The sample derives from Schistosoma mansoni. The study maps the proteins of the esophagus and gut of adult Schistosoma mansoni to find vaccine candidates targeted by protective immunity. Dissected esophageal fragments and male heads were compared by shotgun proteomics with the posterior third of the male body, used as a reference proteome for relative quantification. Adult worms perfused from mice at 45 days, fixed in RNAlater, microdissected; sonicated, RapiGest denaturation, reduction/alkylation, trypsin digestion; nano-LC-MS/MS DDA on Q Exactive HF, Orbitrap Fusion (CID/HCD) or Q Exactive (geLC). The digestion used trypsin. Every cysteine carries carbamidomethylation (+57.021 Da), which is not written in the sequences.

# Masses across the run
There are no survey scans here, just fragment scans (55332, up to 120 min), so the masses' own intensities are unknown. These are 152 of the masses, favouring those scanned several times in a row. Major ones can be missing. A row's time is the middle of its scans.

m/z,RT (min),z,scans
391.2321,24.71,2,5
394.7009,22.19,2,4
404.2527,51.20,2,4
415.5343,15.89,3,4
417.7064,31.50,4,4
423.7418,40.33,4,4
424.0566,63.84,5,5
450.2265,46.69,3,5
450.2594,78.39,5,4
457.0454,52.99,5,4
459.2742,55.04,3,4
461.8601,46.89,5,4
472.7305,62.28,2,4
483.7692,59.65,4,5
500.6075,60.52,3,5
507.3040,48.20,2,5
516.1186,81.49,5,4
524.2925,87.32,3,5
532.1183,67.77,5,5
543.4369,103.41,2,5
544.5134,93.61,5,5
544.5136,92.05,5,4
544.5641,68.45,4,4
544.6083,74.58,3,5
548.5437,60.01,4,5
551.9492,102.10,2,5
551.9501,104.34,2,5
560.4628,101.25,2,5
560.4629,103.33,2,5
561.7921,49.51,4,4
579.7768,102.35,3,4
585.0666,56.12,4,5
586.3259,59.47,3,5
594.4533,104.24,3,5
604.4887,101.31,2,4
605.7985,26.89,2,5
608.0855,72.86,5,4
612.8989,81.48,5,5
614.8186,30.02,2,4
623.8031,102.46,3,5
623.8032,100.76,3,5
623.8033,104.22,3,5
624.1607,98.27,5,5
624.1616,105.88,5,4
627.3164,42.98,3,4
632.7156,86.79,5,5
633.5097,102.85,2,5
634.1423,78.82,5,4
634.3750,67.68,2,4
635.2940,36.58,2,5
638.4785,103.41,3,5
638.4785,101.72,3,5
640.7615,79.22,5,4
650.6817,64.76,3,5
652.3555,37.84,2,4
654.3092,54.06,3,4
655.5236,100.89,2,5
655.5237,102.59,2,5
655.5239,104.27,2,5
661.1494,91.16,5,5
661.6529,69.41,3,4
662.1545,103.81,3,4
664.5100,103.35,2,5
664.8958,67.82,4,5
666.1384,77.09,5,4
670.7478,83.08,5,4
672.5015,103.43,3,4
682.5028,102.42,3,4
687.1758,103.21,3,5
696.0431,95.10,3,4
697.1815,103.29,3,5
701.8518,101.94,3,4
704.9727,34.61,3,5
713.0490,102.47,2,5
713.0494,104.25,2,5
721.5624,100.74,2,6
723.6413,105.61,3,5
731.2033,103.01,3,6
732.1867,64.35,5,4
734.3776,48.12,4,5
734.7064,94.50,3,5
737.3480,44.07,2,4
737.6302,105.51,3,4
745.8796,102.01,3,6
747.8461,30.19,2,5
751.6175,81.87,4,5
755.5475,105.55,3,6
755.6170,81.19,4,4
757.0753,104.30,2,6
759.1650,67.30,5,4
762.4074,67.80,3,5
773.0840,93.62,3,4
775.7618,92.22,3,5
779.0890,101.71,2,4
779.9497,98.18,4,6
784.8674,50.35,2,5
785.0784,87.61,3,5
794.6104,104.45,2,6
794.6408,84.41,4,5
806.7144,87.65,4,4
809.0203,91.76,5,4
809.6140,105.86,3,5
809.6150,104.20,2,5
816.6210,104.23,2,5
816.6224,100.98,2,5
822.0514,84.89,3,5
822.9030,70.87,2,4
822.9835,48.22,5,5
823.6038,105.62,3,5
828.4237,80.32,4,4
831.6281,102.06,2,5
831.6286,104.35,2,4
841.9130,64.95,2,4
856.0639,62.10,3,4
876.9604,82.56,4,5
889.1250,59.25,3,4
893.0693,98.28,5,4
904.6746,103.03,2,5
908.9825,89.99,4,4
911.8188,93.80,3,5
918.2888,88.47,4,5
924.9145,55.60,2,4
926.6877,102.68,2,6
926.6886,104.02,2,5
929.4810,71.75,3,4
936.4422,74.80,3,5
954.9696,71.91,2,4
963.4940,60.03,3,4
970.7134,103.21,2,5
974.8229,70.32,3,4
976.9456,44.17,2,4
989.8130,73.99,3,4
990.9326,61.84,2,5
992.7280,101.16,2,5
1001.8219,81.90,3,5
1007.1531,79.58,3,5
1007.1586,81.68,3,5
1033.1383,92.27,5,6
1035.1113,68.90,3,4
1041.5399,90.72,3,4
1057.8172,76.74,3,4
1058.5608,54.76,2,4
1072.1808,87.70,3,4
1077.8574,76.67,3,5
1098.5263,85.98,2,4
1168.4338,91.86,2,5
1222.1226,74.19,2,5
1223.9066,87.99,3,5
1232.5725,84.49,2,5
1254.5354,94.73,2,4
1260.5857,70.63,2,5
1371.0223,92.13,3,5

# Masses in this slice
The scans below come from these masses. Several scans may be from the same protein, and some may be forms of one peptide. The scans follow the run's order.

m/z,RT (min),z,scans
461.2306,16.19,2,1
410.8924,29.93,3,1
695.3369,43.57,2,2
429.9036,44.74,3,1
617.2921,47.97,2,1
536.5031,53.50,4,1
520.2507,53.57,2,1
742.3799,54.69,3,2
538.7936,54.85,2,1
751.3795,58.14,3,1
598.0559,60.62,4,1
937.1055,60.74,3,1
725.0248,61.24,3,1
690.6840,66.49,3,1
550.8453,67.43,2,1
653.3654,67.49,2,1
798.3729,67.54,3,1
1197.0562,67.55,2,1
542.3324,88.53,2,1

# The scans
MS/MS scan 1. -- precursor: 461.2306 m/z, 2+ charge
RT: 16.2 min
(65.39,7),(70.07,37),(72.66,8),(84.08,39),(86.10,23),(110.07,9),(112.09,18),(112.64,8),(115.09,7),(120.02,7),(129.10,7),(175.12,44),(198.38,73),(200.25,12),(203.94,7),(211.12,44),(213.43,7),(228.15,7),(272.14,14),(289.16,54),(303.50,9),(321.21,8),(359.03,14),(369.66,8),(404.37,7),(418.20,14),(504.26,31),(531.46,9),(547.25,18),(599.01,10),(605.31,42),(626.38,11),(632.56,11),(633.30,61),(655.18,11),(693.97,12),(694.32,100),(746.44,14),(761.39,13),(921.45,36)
Proposed peptides:
- ARFEENR [confident, 99%]
From: NADH dehydrogenase [ubiquinone] 1 beta subcomplex subunit 9 (G4VNA0)
Labelled peaks: imm. R-NH3 112.09, y1+ 175.12, b2-NH3+ 211.12, b2+ 228.15, y2-NH3+ 272.14, y2+ 289.16, y3+ 418.20, b4+ 504.26, y4+ 547.25, a5+ 605.31, b5+ 633.30, y5+ 694.32, precursor+ 921.45

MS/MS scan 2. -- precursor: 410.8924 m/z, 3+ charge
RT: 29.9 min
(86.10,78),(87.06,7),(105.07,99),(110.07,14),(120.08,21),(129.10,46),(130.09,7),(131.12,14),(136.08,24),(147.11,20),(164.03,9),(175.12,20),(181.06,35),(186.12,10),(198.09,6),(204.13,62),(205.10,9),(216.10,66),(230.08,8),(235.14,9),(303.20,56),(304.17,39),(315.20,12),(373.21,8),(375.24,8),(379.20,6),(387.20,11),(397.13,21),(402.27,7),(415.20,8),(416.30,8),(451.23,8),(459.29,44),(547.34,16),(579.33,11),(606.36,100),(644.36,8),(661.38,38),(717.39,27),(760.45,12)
Proposed peptides:
- LQNDVNMLKR [confident, 99%]
From: MICOS complex subunit MIC60 (A0A3Q0KGG3)
Labelled peaks: imm. L/I 86.10, imm. N 87.06, y1+ 175.12, y3+ 416.30, y4+ 547.34, y5-NH3+ 644.36, y5+ 661.38, y6+ 760.45

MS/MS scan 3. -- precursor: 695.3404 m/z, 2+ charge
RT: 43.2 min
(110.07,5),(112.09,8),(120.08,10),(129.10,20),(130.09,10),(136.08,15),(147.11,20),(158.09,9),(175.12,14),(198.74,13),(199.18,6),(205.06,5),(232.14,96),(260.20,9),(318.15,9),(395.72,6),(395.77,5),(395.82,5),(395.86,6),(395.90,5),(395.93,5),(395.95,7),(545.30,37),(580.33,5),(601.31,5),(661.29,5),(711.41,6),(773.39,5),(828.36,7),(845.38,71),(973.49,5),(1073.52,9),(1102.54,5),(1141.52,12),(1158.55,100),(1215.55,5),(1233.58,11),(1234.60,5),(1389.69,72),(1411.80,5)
Proposed peptides:
- RMEAIEDVVDGR [fairly confident, 90%]
From: MICOS complex subunit MIC60 (A0A3Q0KGG3)
Labelled peaks: imm. R-NH3 112.09, y1-NH3+ 158.09, y1+ 175.12, y2+ 232.14, y5+ 545.30, b5+ 601.31, b7-NH3+ 828.36, b7+ 845.38, y9+ 973.49, y10+ 1102.54, b10-NH3+ 1141.52, b10+ 1158.55, b11+ 1215.55, y11+ 1233.58

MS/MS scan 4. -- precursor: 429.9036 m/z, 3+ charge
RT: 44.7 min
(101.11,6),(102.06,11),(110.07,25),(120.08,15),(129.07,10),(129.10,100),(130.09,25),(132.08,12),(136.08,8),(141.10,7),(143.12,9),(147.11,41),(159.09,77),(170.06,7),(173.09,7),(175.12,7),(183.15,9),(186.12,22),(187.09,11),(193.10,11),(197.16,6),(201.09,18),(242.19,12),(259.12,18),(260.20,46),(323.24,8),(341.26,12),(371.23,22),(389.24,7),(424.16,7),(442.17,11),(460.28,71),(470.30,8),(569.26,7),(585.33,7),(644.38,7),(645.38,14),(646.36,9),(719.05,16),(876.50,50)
Proposed peptides:
- KLVEDGWAELK [confident, 99%]
From: NADH dehydrogenase [ubiquinone] 1 beta subcomplex subunit 9 (G4VNA0)
Labelled peaks: a1+ 101.11, imm. E 102.06, y1-H2O+ 129.10, y1-NH3+ 130.09, y1+ 147.11, imm. W 159.09, int AE-CO 173.09, int AE 201.09, b2+ 242.19, y2+ 260.20, b3-H2O+ 323.24, b3+ 341.26, y3-H2O+ 371.23, y3+ 389.24, y4+ 460.28, b4+ 470.30, b5+ 585.33, y5+ 646.36

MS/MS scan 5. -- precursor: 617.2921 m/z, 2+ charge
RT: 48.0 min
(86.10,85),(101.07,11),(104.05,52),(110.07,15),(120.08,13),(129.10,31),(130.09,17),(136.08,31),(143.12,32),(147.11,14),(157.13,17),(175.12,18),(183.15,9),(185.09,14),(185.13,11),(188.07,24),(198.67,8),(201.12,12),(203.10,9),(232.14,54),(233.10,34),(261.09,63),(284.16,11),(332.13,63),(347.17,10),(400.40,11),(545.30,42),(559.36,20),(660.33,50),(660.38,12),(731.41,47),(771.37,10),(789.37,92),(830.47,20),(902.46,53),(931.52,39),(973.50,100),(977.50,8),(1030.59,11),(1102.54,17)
Against scan 3, this peptide measures about 156.10 Da lighter. Shared peaks include scan 3's y1+, y2+, y5+, y9+ and y10+.
Proposed peptides:
- MEAIEDVVDGR [confident, 99%]
From: MICOS complex subunit MIC60 (A0A3Q0KGG3)
Labelled peaks: imm. L/I 86.10, imm. M 104.05, int AI-CO 157.13, y1+ 175.12, int AI 185.13, y2+ 232.14, a2+ 233.10, b2+ 261.09, b3+ 332.13, y3+ 347.17, y5+ 545.30, y6+ 660.33, y7-H2O+ 771.37, y7+ 789.37, y8+ 902.46, y9+ 973.50, y10+ 1102.54

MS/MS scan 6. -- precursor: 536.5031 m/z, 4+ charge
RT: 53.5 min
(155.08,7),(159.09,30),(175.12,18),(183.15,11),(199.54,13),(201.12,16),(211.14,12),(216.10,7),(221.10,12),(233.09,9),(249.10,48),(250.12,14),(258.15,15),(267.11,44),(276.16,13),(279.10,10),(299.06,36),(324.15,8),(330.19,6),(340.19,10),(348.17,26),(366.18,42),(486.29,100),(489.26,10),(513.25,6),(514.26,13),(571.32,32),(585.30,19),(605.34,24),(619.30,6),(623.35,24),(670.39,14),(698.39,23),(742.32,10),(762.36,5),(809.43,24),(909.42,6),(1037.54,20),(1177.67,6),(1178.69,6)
Proposed peptides:
- EHVFNDSNYDLWHPLEK [confident, 99%]
From: NADH dehydrogenase [ubiquinone] 1 beta subcomplex subunit 9 (G4VNA0)
Labelled peaks: imm. W 159.09, int PL-CO 183.15, int PL 211.14, b2-H2O+ 249.10, y2-H2O+ 258.15, b2+ 267.11, y2+ 276.16, int YD 279.10, int WH 324.15, int PLE 340.19, b3-H2O+ 348.17, b3+ 366.18, y4+ 486.29, b4+ 513.25, y5-H2O+ 605.34, y5+ 623.35, b6+ 742.32, y6+ 809.43, y8+ 1037.54

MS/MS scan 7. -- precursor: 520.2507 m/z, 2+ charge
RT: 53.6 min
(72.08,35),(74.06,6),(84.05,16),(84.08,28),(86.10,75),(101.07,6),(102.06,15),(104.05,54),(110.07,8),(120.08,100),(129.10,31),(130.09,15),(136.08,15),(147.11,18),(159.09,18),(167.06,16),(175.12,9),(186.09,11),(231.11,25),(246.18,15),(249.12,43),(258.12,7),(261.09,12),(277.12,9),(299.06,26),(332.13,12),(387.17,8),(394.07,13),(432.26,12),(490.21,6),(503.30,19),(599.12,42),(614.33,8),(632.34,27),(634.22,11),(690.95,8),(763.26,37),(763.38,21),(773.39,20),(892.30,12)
Proposed peptides:
- EFMEAWVK [confident, 99%]
From: NADH dehydrogenase [ubiquinone] 1 beta subcomplex subunit 9 (G4VNA0)
Labelled peaks: imm. V 72.08, imm. E-H2O 84.05, imm. K-NH3 84.08, a1+ 102.06, imm. M 104.05, imm. F 120.08, y1-H2O+ 129.10, y1-NH3+ 130.09, y1+ 147.11, imm. W 159.09, y2+ 246.18, a2+ 249.12, int AW 258.12, int ME 261.09, b2+ 277.12, int MEA 332.13, int EAW 387.17, y3+ 432.26, y4+ 503.30, y5-H2O+ 614.33, y5+ 632.34, y6+ 763.38

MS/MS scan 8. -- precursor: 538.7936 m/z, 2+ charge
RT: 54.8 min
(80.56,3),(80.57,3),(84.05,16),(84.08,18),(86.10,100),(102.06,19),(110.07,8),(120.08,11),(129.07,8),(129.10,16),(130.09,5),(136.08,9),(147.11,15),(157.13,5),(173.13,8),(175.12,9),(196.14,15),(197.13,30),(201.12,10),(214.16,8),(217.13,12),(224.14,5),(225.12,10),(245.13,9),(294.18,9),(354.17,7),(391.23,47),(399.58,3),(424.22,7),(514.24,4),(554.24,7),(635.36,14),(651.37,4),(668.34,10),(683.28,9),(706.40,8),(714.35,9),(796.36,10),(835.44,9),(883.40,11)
Proposed peptides:
- QIEAPFPFK [confident, 99%]
From: NADH dehydrogenase [ubiquinone] 1 beta subcomplex subunit 9 (G4VNA0)
Labelled peaks: imm. E-H2O 84.05, imm. K-NH3 84.08, imm. L/I 86.10, imm. E 102.06, imm. F 120.08, y1-H2O+ 129.10, y1-NH3+ 130.09, y1+ 147.11, a2+ 214.16, int PF-CO 217.13, b2-H2O+ 224.14, b2-NH3+ 225.12, int PF 245.13, y2+ 294.18, b3-NH3+ 354.17, y3+ 391.23, b4-H2O+ 424.22, y5+ 635.36, b6-H2O+ 668.34, y6+ 706.40, y7+ 835.44

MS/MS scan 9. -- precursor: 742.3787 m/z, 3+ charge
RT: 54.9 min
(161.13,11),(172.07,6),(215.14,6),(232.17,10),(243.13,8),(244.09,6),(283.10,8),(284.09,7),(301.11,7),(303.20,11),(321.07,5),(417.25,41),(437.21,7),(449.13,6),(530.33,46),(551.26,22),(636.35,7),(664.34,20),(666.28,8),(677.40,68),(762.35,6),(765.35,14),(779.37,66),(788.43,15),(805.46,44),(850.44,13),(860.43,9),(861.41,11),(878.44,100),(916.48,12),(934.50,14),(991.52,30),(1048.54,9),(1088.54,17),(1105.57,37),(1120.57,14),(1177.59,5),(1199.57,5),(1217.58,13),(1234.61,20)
Proposed peptides:
- ENLVNLQSEVNSELRSHTR [tentative, 50%]
- EYLAVRWMAPECLTTTKR [doubtful, 5%]
The fragments do not clearly separate these candidates.
From: Jumonji domain containing protein-related including hairless (A0A3Q0KRF0), if the peptide is right
Labelled peaks (top candidate): b2+ 244.09, y11++ 664.34, y17++ 991.52, y18++ 1048.54

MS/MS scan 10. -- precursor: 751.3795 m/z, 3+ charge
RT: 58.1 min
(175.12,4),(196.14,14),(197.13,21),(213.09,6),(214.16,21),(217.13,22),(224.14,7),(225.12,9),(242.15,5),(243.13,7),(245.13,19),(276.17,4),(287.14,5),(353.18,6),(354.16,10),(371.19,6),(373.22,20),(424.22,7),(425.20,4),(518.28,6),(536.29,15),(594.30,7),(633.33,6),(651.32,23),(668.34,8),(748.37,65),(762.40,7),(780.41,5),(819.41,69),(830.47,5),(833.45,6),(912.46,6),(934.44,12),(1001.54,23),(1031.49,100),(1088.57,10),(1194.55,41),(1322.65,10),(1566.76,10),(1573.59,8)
Proposed peptides:
- QIEAPFPFKYPDAPGGAAYGR [confident, 99%]
From: NADH dehydrogenase [ubiquinone] 1 beta subcomplex subunit 9 (G4VNA0)
Labelled peaks: y1+ 175.12, int PD 213.09, a2+ 214.16, int PF-CO 217.13, b2-H2O+ 224.14, b2-NH3+ 225.12, b2+ 242.15, int IE 243.13, int PF 245.13, int FK 276.17, b3-H2O+ 353.18, b3-NH3+ 354.16, b3+ 371.19, int PFK 373.22, b4-H2O+ 424.22, b4-NH3+ 425.20, int PFKY 536.29, y6+ 594.30, y7+ 651.32, b6-H2O+ 668.34, y8+ 748.37, int PFPFKY 780.41, y9+ 819.41, b8-H2O+ 912.46, y10+ 934.44, y11+ 1031.49, y12+ 1194.55, y13+ 1322.65, y15+ 1566.76

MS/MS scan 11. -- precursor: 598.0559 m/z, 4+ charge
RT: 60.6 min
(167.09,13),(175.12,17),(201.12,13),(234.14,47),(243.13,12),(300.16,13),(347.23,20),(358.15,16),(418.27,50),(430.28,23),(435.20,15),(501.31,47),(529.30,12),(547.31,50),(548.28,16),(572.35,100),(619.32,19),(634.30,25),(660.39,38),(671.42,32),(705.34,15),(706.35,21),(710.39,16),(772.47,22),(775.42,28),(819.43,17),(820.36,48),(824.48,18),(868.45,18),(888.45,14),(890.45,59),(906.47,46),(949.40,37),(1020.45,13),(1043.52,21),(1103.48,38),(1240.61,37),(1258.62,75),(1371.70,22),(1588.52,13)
Proposed peptides:
- YRDLASLSHTNLQDDLEALSK [confident, 99%]
From: MICOS complex subunit MIC60 (A0A3Q0KGG3)
Labelled peaks: y4-NH3++ 201.12, y2+ 234.14, int LE 243.13, int DLA 300.16, y3+ 347.23, y4+ 418.27, b3+ 435.20, y5-H2O+ 529.30, y5+ 547.31, b4+ 548.28, b5+ 619.32, y6+ 660.39, b6+ 706.35, y7+ 775.42, b7+ 819.43, b8-H2O+ 888.45, y8+ 890.45, b8+ 906.47, b9+ 1043.52, b11-H2O+ 1240.61, b11+ 1258.62, b12+ 1371.70

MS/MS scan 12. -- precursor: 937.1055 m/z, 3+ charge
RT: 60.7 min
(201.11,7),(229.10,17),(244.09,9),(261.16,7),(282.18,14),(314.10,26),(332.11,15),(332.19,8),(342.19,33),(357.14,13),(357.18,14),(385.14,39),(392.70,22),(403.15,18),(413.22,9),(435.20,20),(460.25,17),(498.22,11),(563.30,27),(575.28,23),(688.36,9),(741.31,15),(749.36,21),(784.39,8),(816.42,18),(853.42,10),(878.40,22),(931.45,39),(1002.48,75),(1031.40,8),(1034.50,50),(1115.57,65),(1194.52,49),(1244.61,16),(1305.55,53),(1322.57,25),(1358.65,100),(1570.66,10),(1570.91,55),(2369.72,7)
Proposed peptides:
- MPIAEELSIECTIQCGVEADKCQK [fairly confident, 90%]
From: Transmembrane protein (A0A3Q0KUC1)
Labelled peaks: a2+ 201.11, b2+ 229.10, int PIA 282.18, b3+ 342.19, int GVEA 357.18, b4+ 413.22, y3+ 435.20, y4+ 563.30, y6+ 749.36, b7+ 784.39, b8-H2O+ 853.42, y7+ 878.40, y9+ 1034.50, y10+ 1194.52, y11-NH3+ 1305.55, y11+ 1322.57

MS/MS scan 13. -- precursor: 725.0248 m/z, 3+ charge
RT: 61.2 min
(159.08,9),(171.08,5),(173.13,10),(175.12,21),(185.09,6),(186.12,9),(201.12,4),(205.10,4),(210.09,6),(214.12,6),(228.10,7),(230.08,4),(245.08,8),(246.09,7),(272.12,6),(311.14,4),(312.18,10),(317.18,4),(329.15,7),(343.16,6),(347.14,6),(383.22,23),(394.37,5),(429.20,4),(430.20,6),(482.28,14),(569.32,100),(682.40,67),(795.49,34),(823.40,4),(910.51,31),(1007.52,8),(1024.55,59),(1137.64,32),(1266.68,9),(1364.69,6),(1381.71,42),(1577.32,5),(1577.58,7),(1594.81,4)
Proposed peptides:
- GTSTTMNVDELNDLISVAHR [confident, 99%]
From: MICOS complex subunit MIC60 (A0A3Q0KGG3)
Labelled peaks: b2+ 159.08, int IS-CO 173.13, y1+ 175.12, int NV-CO 186.12, int IS 201.12, int NV 214.12, b3-H2O+ 228.10, int ND 230.08, int DE 245.08, int MN 246.09, y2+ 312.18, b4-H2O+ 329.15, int LND 343.16, int TMN 347.14, y3+ 383.22, b5-H2O+ 430.20, y4+ 482.28, y5+ 569.32, y6+ 682.40, y7+ 795.49, y8+ 910.51, y9-NH3+ 1007.52, y9+ 1024.55, y10+ 1137.64, y11+ 1266.68, y12-NH3+ 1364.69, y12+ 1381.71, y14+ 1594.81

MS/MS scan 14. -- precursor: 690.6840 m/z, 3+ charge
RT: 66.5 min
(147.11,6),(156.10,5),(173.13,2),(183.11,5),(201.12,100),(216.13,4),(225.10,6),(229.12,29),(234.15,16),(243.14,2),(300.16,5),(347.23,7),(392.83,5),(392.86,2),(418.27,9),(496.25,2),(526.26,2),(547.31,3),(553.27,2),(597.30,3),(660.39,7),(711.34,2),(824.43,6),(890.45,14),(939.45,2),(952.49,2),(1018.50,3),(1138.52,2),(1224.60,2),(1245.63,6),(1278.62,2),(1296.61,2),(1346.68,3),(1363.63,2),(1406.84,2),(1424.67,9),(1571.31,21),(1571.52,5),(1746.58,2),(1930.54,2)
Compared with scan 11, this peptide measures about 319.16 Da lighter. The peaks in common include that scan's y2+, y3+, y4+, y5+, y6+ and y8+. Shifted by that mass: that scan's b4+ to 229.12 (b2+ here), b5+ to 300.16 (b3+ here), b11+ to 939.45 (b9+ here).
Proposed peptides:
- DLASLSHTNLQDDLEALSK [confident, 99%]
From: MICOS complex subunit MIC60 (A0A3Q0KGG3)
Labelled peaks: y1+ 147.11, a2+ 201.12, y2-H2O+ 216.13, int SH 225.10, b2+ 229.12, y2+ 234.15, int LE 243.14, b3+ 300.16, y3+ 347.23, y4+ 418.27, y5+ 547.31, y6+ 660.39, y8+ 890.45, b9+ 939.45, y9+ 1018.50, y11+ 1245.63, y12+ 1346.68

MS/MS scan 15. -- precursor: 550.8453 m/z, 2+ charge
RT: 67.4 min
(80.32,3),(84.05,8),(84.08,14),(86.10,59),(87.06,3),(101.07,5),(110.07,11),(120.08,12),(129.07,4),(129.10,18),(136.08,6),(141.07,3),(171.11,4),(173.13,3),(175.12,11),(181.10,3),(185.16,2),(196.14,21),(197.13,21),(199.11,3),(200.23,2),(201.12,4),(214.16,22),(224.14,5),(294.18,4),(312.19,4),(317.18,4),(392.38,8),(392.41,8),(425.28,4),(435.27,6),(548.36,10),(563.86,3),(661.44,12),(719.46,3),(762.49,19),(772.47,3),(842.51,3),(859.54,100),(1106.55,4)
Proposed peptides:
- QLPTLILFR [confident, 99%]
From: Protein disulfide-isomerase (G4VCI6)
Labelled peaks: imm. Q-NH3 84.05, imm. L/I 86.10, a1+ 101.07, imm. F 120.08, int PT-CO 171.11, y1+ 175.12, int PT-H2O 181.10, int PT 199.11, a2+ 214.16, b2-H2O+ 224.14, int LPT-H2O 294.18, int LPT 312.19, int LPTL 425.28, y3+ 435.27, y4+ 548.36, y5+ 661.44, y6+ 762.49, y7-NH3+ 842.51, y7+ 859.54

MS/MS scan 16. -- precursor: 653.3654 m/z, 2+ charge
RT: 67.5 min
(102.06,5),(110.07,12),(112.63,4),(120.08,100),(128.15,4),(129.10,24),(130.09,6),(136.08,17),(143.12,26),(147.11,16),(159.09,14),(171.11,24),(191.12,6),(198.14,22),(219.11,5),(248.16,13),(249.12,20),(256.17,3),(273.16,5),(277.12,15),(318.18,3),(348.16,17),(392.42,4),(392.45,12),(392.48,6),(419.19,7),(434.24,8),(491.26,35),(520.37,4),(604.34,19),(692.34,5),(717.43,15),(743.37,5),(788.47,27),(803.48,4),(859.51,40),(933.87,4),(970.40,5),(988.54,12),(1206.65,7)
Proposed peptides:
- VAFEAALIGWTK [confident, 99%]
From: MICOS complex subunit MIC60 (A0A3Q0KGG3)
Labelled peaks: imm. E 102.06, imm. F 120.08, y1-H2O+ 129.10, y1-NH3+ 130.09, a2+ 143.12, y1+ 147.11, imm. W 159.09, b2+ 171.11, int AF-CO 191.12, int AF 219.11, y2+ 248.16, int FE-CO 249.12, int AAL 256.17, int FE 277.12, b3+ 318.18, int AFE 348.16, int AFEA 419.19, y3+ 434.24, y4+ 491.26, y5+ 604.34, y6+ 717.43, y7+ 788.47, y8+ 859.51, y9+ 988.54, y11+ 1206.65

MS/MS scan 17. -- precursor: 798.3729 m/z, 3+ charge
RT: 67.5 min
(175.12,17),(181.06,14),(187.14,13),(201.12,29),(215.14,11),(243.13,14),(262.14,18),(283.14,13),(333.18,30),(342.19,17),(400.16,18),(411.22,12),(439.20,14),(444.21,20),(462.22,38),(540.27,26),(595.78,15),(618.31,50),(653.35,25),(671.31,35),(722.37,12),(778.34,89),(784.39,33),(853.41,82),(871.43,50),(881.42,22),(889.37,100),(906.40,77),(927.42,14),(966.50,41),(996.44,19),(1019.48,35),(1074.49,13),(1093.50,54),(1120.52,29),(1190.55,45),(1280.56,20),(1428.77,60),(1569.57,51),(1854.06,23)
Compared with scan 12, this peptide measures about 416.20 Da lighter. Recurring here: that scan's b3+ and b7+. Shifted by that mass: scan 12's y9+ to 618.31 (y6+ here).
Proposed peptides:
- MPIAEELSIECTIQCGVEADK [confident, 99%]
From: Transmembrane protein (A0A3Q0KUC1)
Labelled peaks: int TI-CO 187.14, int LS 201.12, int TI 215.14, int EL 243.13, y2+ 262.14, y3+ 333.18, b3+ 342.19, int PIAE 411.22, y4-H2O+ 444.21, y4+ 462.22, int PIAEE 540.27, y6+ 618.31, int PIAEEL 653.35, b6+ 671.31, y7+ 778.34, b7+ 784.39, b8-H2O+ 853.41, b8+ 871.43, y8-NH3+ 889.37, y8+ 906.40, b9-H2O+ 966.50, y9+ 1019.48, y19-NH3++ 1074.49, y10+ 1120.52, y11+ 1280.56

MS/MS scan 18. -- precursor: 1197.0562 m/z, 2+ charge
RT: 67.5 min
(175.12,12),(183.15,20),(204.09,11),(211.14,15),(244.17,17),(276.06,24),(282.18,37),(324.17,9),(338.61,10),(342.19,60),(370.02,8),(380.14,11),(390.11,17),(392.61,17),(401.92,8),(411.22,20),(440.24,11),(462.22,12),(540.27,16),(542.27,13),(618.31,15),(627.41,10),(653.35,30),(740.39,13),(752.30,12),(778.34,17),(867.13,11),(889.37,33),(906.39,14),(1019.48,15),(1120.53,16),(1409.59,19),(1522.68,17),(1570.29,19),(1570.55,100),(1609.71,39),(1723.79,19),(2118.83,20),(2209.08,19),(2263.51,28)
Same neutral mass as scan 17, at another charge and at about the same time. The peaks in common include scan 17's b3+, y4+, y6+, y7+, y8+, y9+ and y10+.
Proposed peptides:
- MPIAEELSIECTIQCGVEADK [confident, 99%]
From: Transmembrane protein (A0A3Q0KUC1)
Labelled peaks: int PIA 282.18, b3-H2O+ 324.17, b3+ 342.19, int PIAE 411.22, y4+ 462.22, int PIAEE 540.27, b5+ 542.27, y6+ 618.31, int PIAEEL 653.35, y7+ 778.34, y8-NH3+ 889.37, y8+ 906.39, y9+ 1019.48, y10+ 1120.53, y12+ 1409.59, y13+ 1522.68, y14+ 1609.71

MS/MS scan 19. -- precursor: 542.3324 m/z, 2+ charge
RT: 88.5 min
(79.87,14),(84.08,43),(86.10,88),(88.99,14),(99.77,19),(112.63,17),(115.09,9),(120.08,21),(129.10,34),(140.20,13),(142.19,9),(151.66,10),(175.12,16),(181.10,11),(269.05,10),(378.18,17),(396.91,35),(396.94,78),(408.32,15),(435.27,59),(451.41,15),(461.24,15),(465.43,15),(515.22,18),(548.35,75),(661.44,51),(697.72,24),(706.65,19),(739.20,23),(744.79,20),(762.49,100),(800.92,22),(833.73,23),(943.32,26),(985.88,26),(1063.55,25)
Relative to scan 15, this peptide measures about 17.03 Da lighter. The peaks in common include scan 15's y1+, y3+, y4+ and y5+.
Proposed peptides:
- [-17.0265]-QLPTLILFR [confident, 99%]
From: Protein disulfide-isomerase (G4VCI6)
Labelled peaks: imm. L/I 86.10, imm. F 120.08, y1+ 175.12, y3+ 435.27, y4+ 548.35, y5+ 661.44, b7+ 762.49

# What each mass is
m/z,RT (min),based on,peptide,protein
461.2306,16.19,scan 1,ARFEENR,NADH dehydrogenase [ubiquinone] 1 beta subcomplex subunit 9 (G4VNA0)
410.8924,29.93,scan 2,LQNDVNMLKR,MICOS complex subunit MIC60 (A0A3Q0KGG3)
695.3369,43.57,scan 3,RMEAIEDVVDGR,MICOS complex subunit MIC60 (A0A3Q0KGG3)
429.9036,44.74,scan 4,KLVEDGWAELK,NADH dehydrogenase [ubiquinone] 1 beta subcomplex subunit 9 (G4VNA0)
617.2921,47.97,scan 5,MEAIEDVVDGR,MICOS complex subunit MIC60 (A0A3Q0KGG3)
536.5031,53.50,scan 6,EHVFNDSNYDLWHPLEK,NADH dehydrogenase [ubiquinone] 1 beta subcomplex subunit 9 (G4VNA0)
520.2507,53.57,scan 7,EFMEAWVK,NADH dehydrogenase [ubiquinone] 1 beta subcomplex subunit 9 (G4VNA0)
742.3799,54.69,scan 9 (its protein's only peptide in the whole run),ENLVNLQSEVNSELRSHTR (uncertain),"Jumonji domain containing protein-related including hairless (A0A3Q0KRF0), if the peptide is right (rests on one peptide)"
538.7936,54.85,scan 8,QIEAPFPFK,NADH dehydrogenase [ubiquinone] 1 beta subcomplex subunit 9 (G4VNA0)
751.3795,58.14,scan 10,QIEAPFPFKYPDAPGGAAYGR,NADH dehydrogenase [ubiquinone] 1 beta subcomplex subunit 9 (G4VNA0)
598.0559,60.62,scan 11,YRDLASLSHTNLQDDLEALSK,MICOS complex subunit MIC60 (A0A3Q0KGG3)
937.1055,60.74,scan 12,MPIAEELSIECTIQCGVEADKCQK,Transmembrane protein (A0A3Q0KUC1)
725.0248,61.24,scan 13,GTSTTMNVDELNDLISVAHR,MICOS complex subunit MIC60 (A0A3Q0KGG3)
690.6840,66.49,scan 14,DLASLSHTNLQDDLEALSK,MICOS complex subunit MIC60 (A0A3Q0KGG3)
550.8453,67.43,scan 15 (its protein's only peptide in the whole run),QLPTLILFR,Protein disulfide-isomerase (G4VCI6) (rests on one peptide)
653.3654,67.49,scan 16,VAFEAALIGWTK,MICOS complex subunit MIC60 (A0A3Q0KGG3)
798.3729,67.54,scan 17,MPIAEELSIECTIQCGVEADK,Transmembrane protein (A0A3Q0KUC1)
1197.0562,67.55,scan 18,MPIAEELSIECTIQCGVEADK,Transmembrane protein (A0A3Q0KUC1)
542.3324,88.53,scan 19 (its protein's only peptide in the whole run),[-17.0265]-QLPTLILFR,Protein disulfide-isomerase (G4VCI6) (rests on one peptide)

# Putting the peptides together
- Scans 1, 4, 6, 7, 8 and 10: 6 peptides of NADH dehydrogenase [ubiquinone] 1 beta subcomplex subunit 9 (G4VNA0). These scans cover residues 51-57, 67-115 and 131-138 of its 148 residues.
- Scans 2, 3, 5, 11, 13, 14 and 16: 7 peptides of MICOS complex subunit MIC60 (A0A3Q0KGG3). These scans cover residues 302-332, 342-361 and 469-492 of its 746 residues.
- Scans 12, 17 and 18: 2 peptides of Transmembrane protein (A0A3Q0KUC1). These scans cover residues 27-50 of its 85 residues.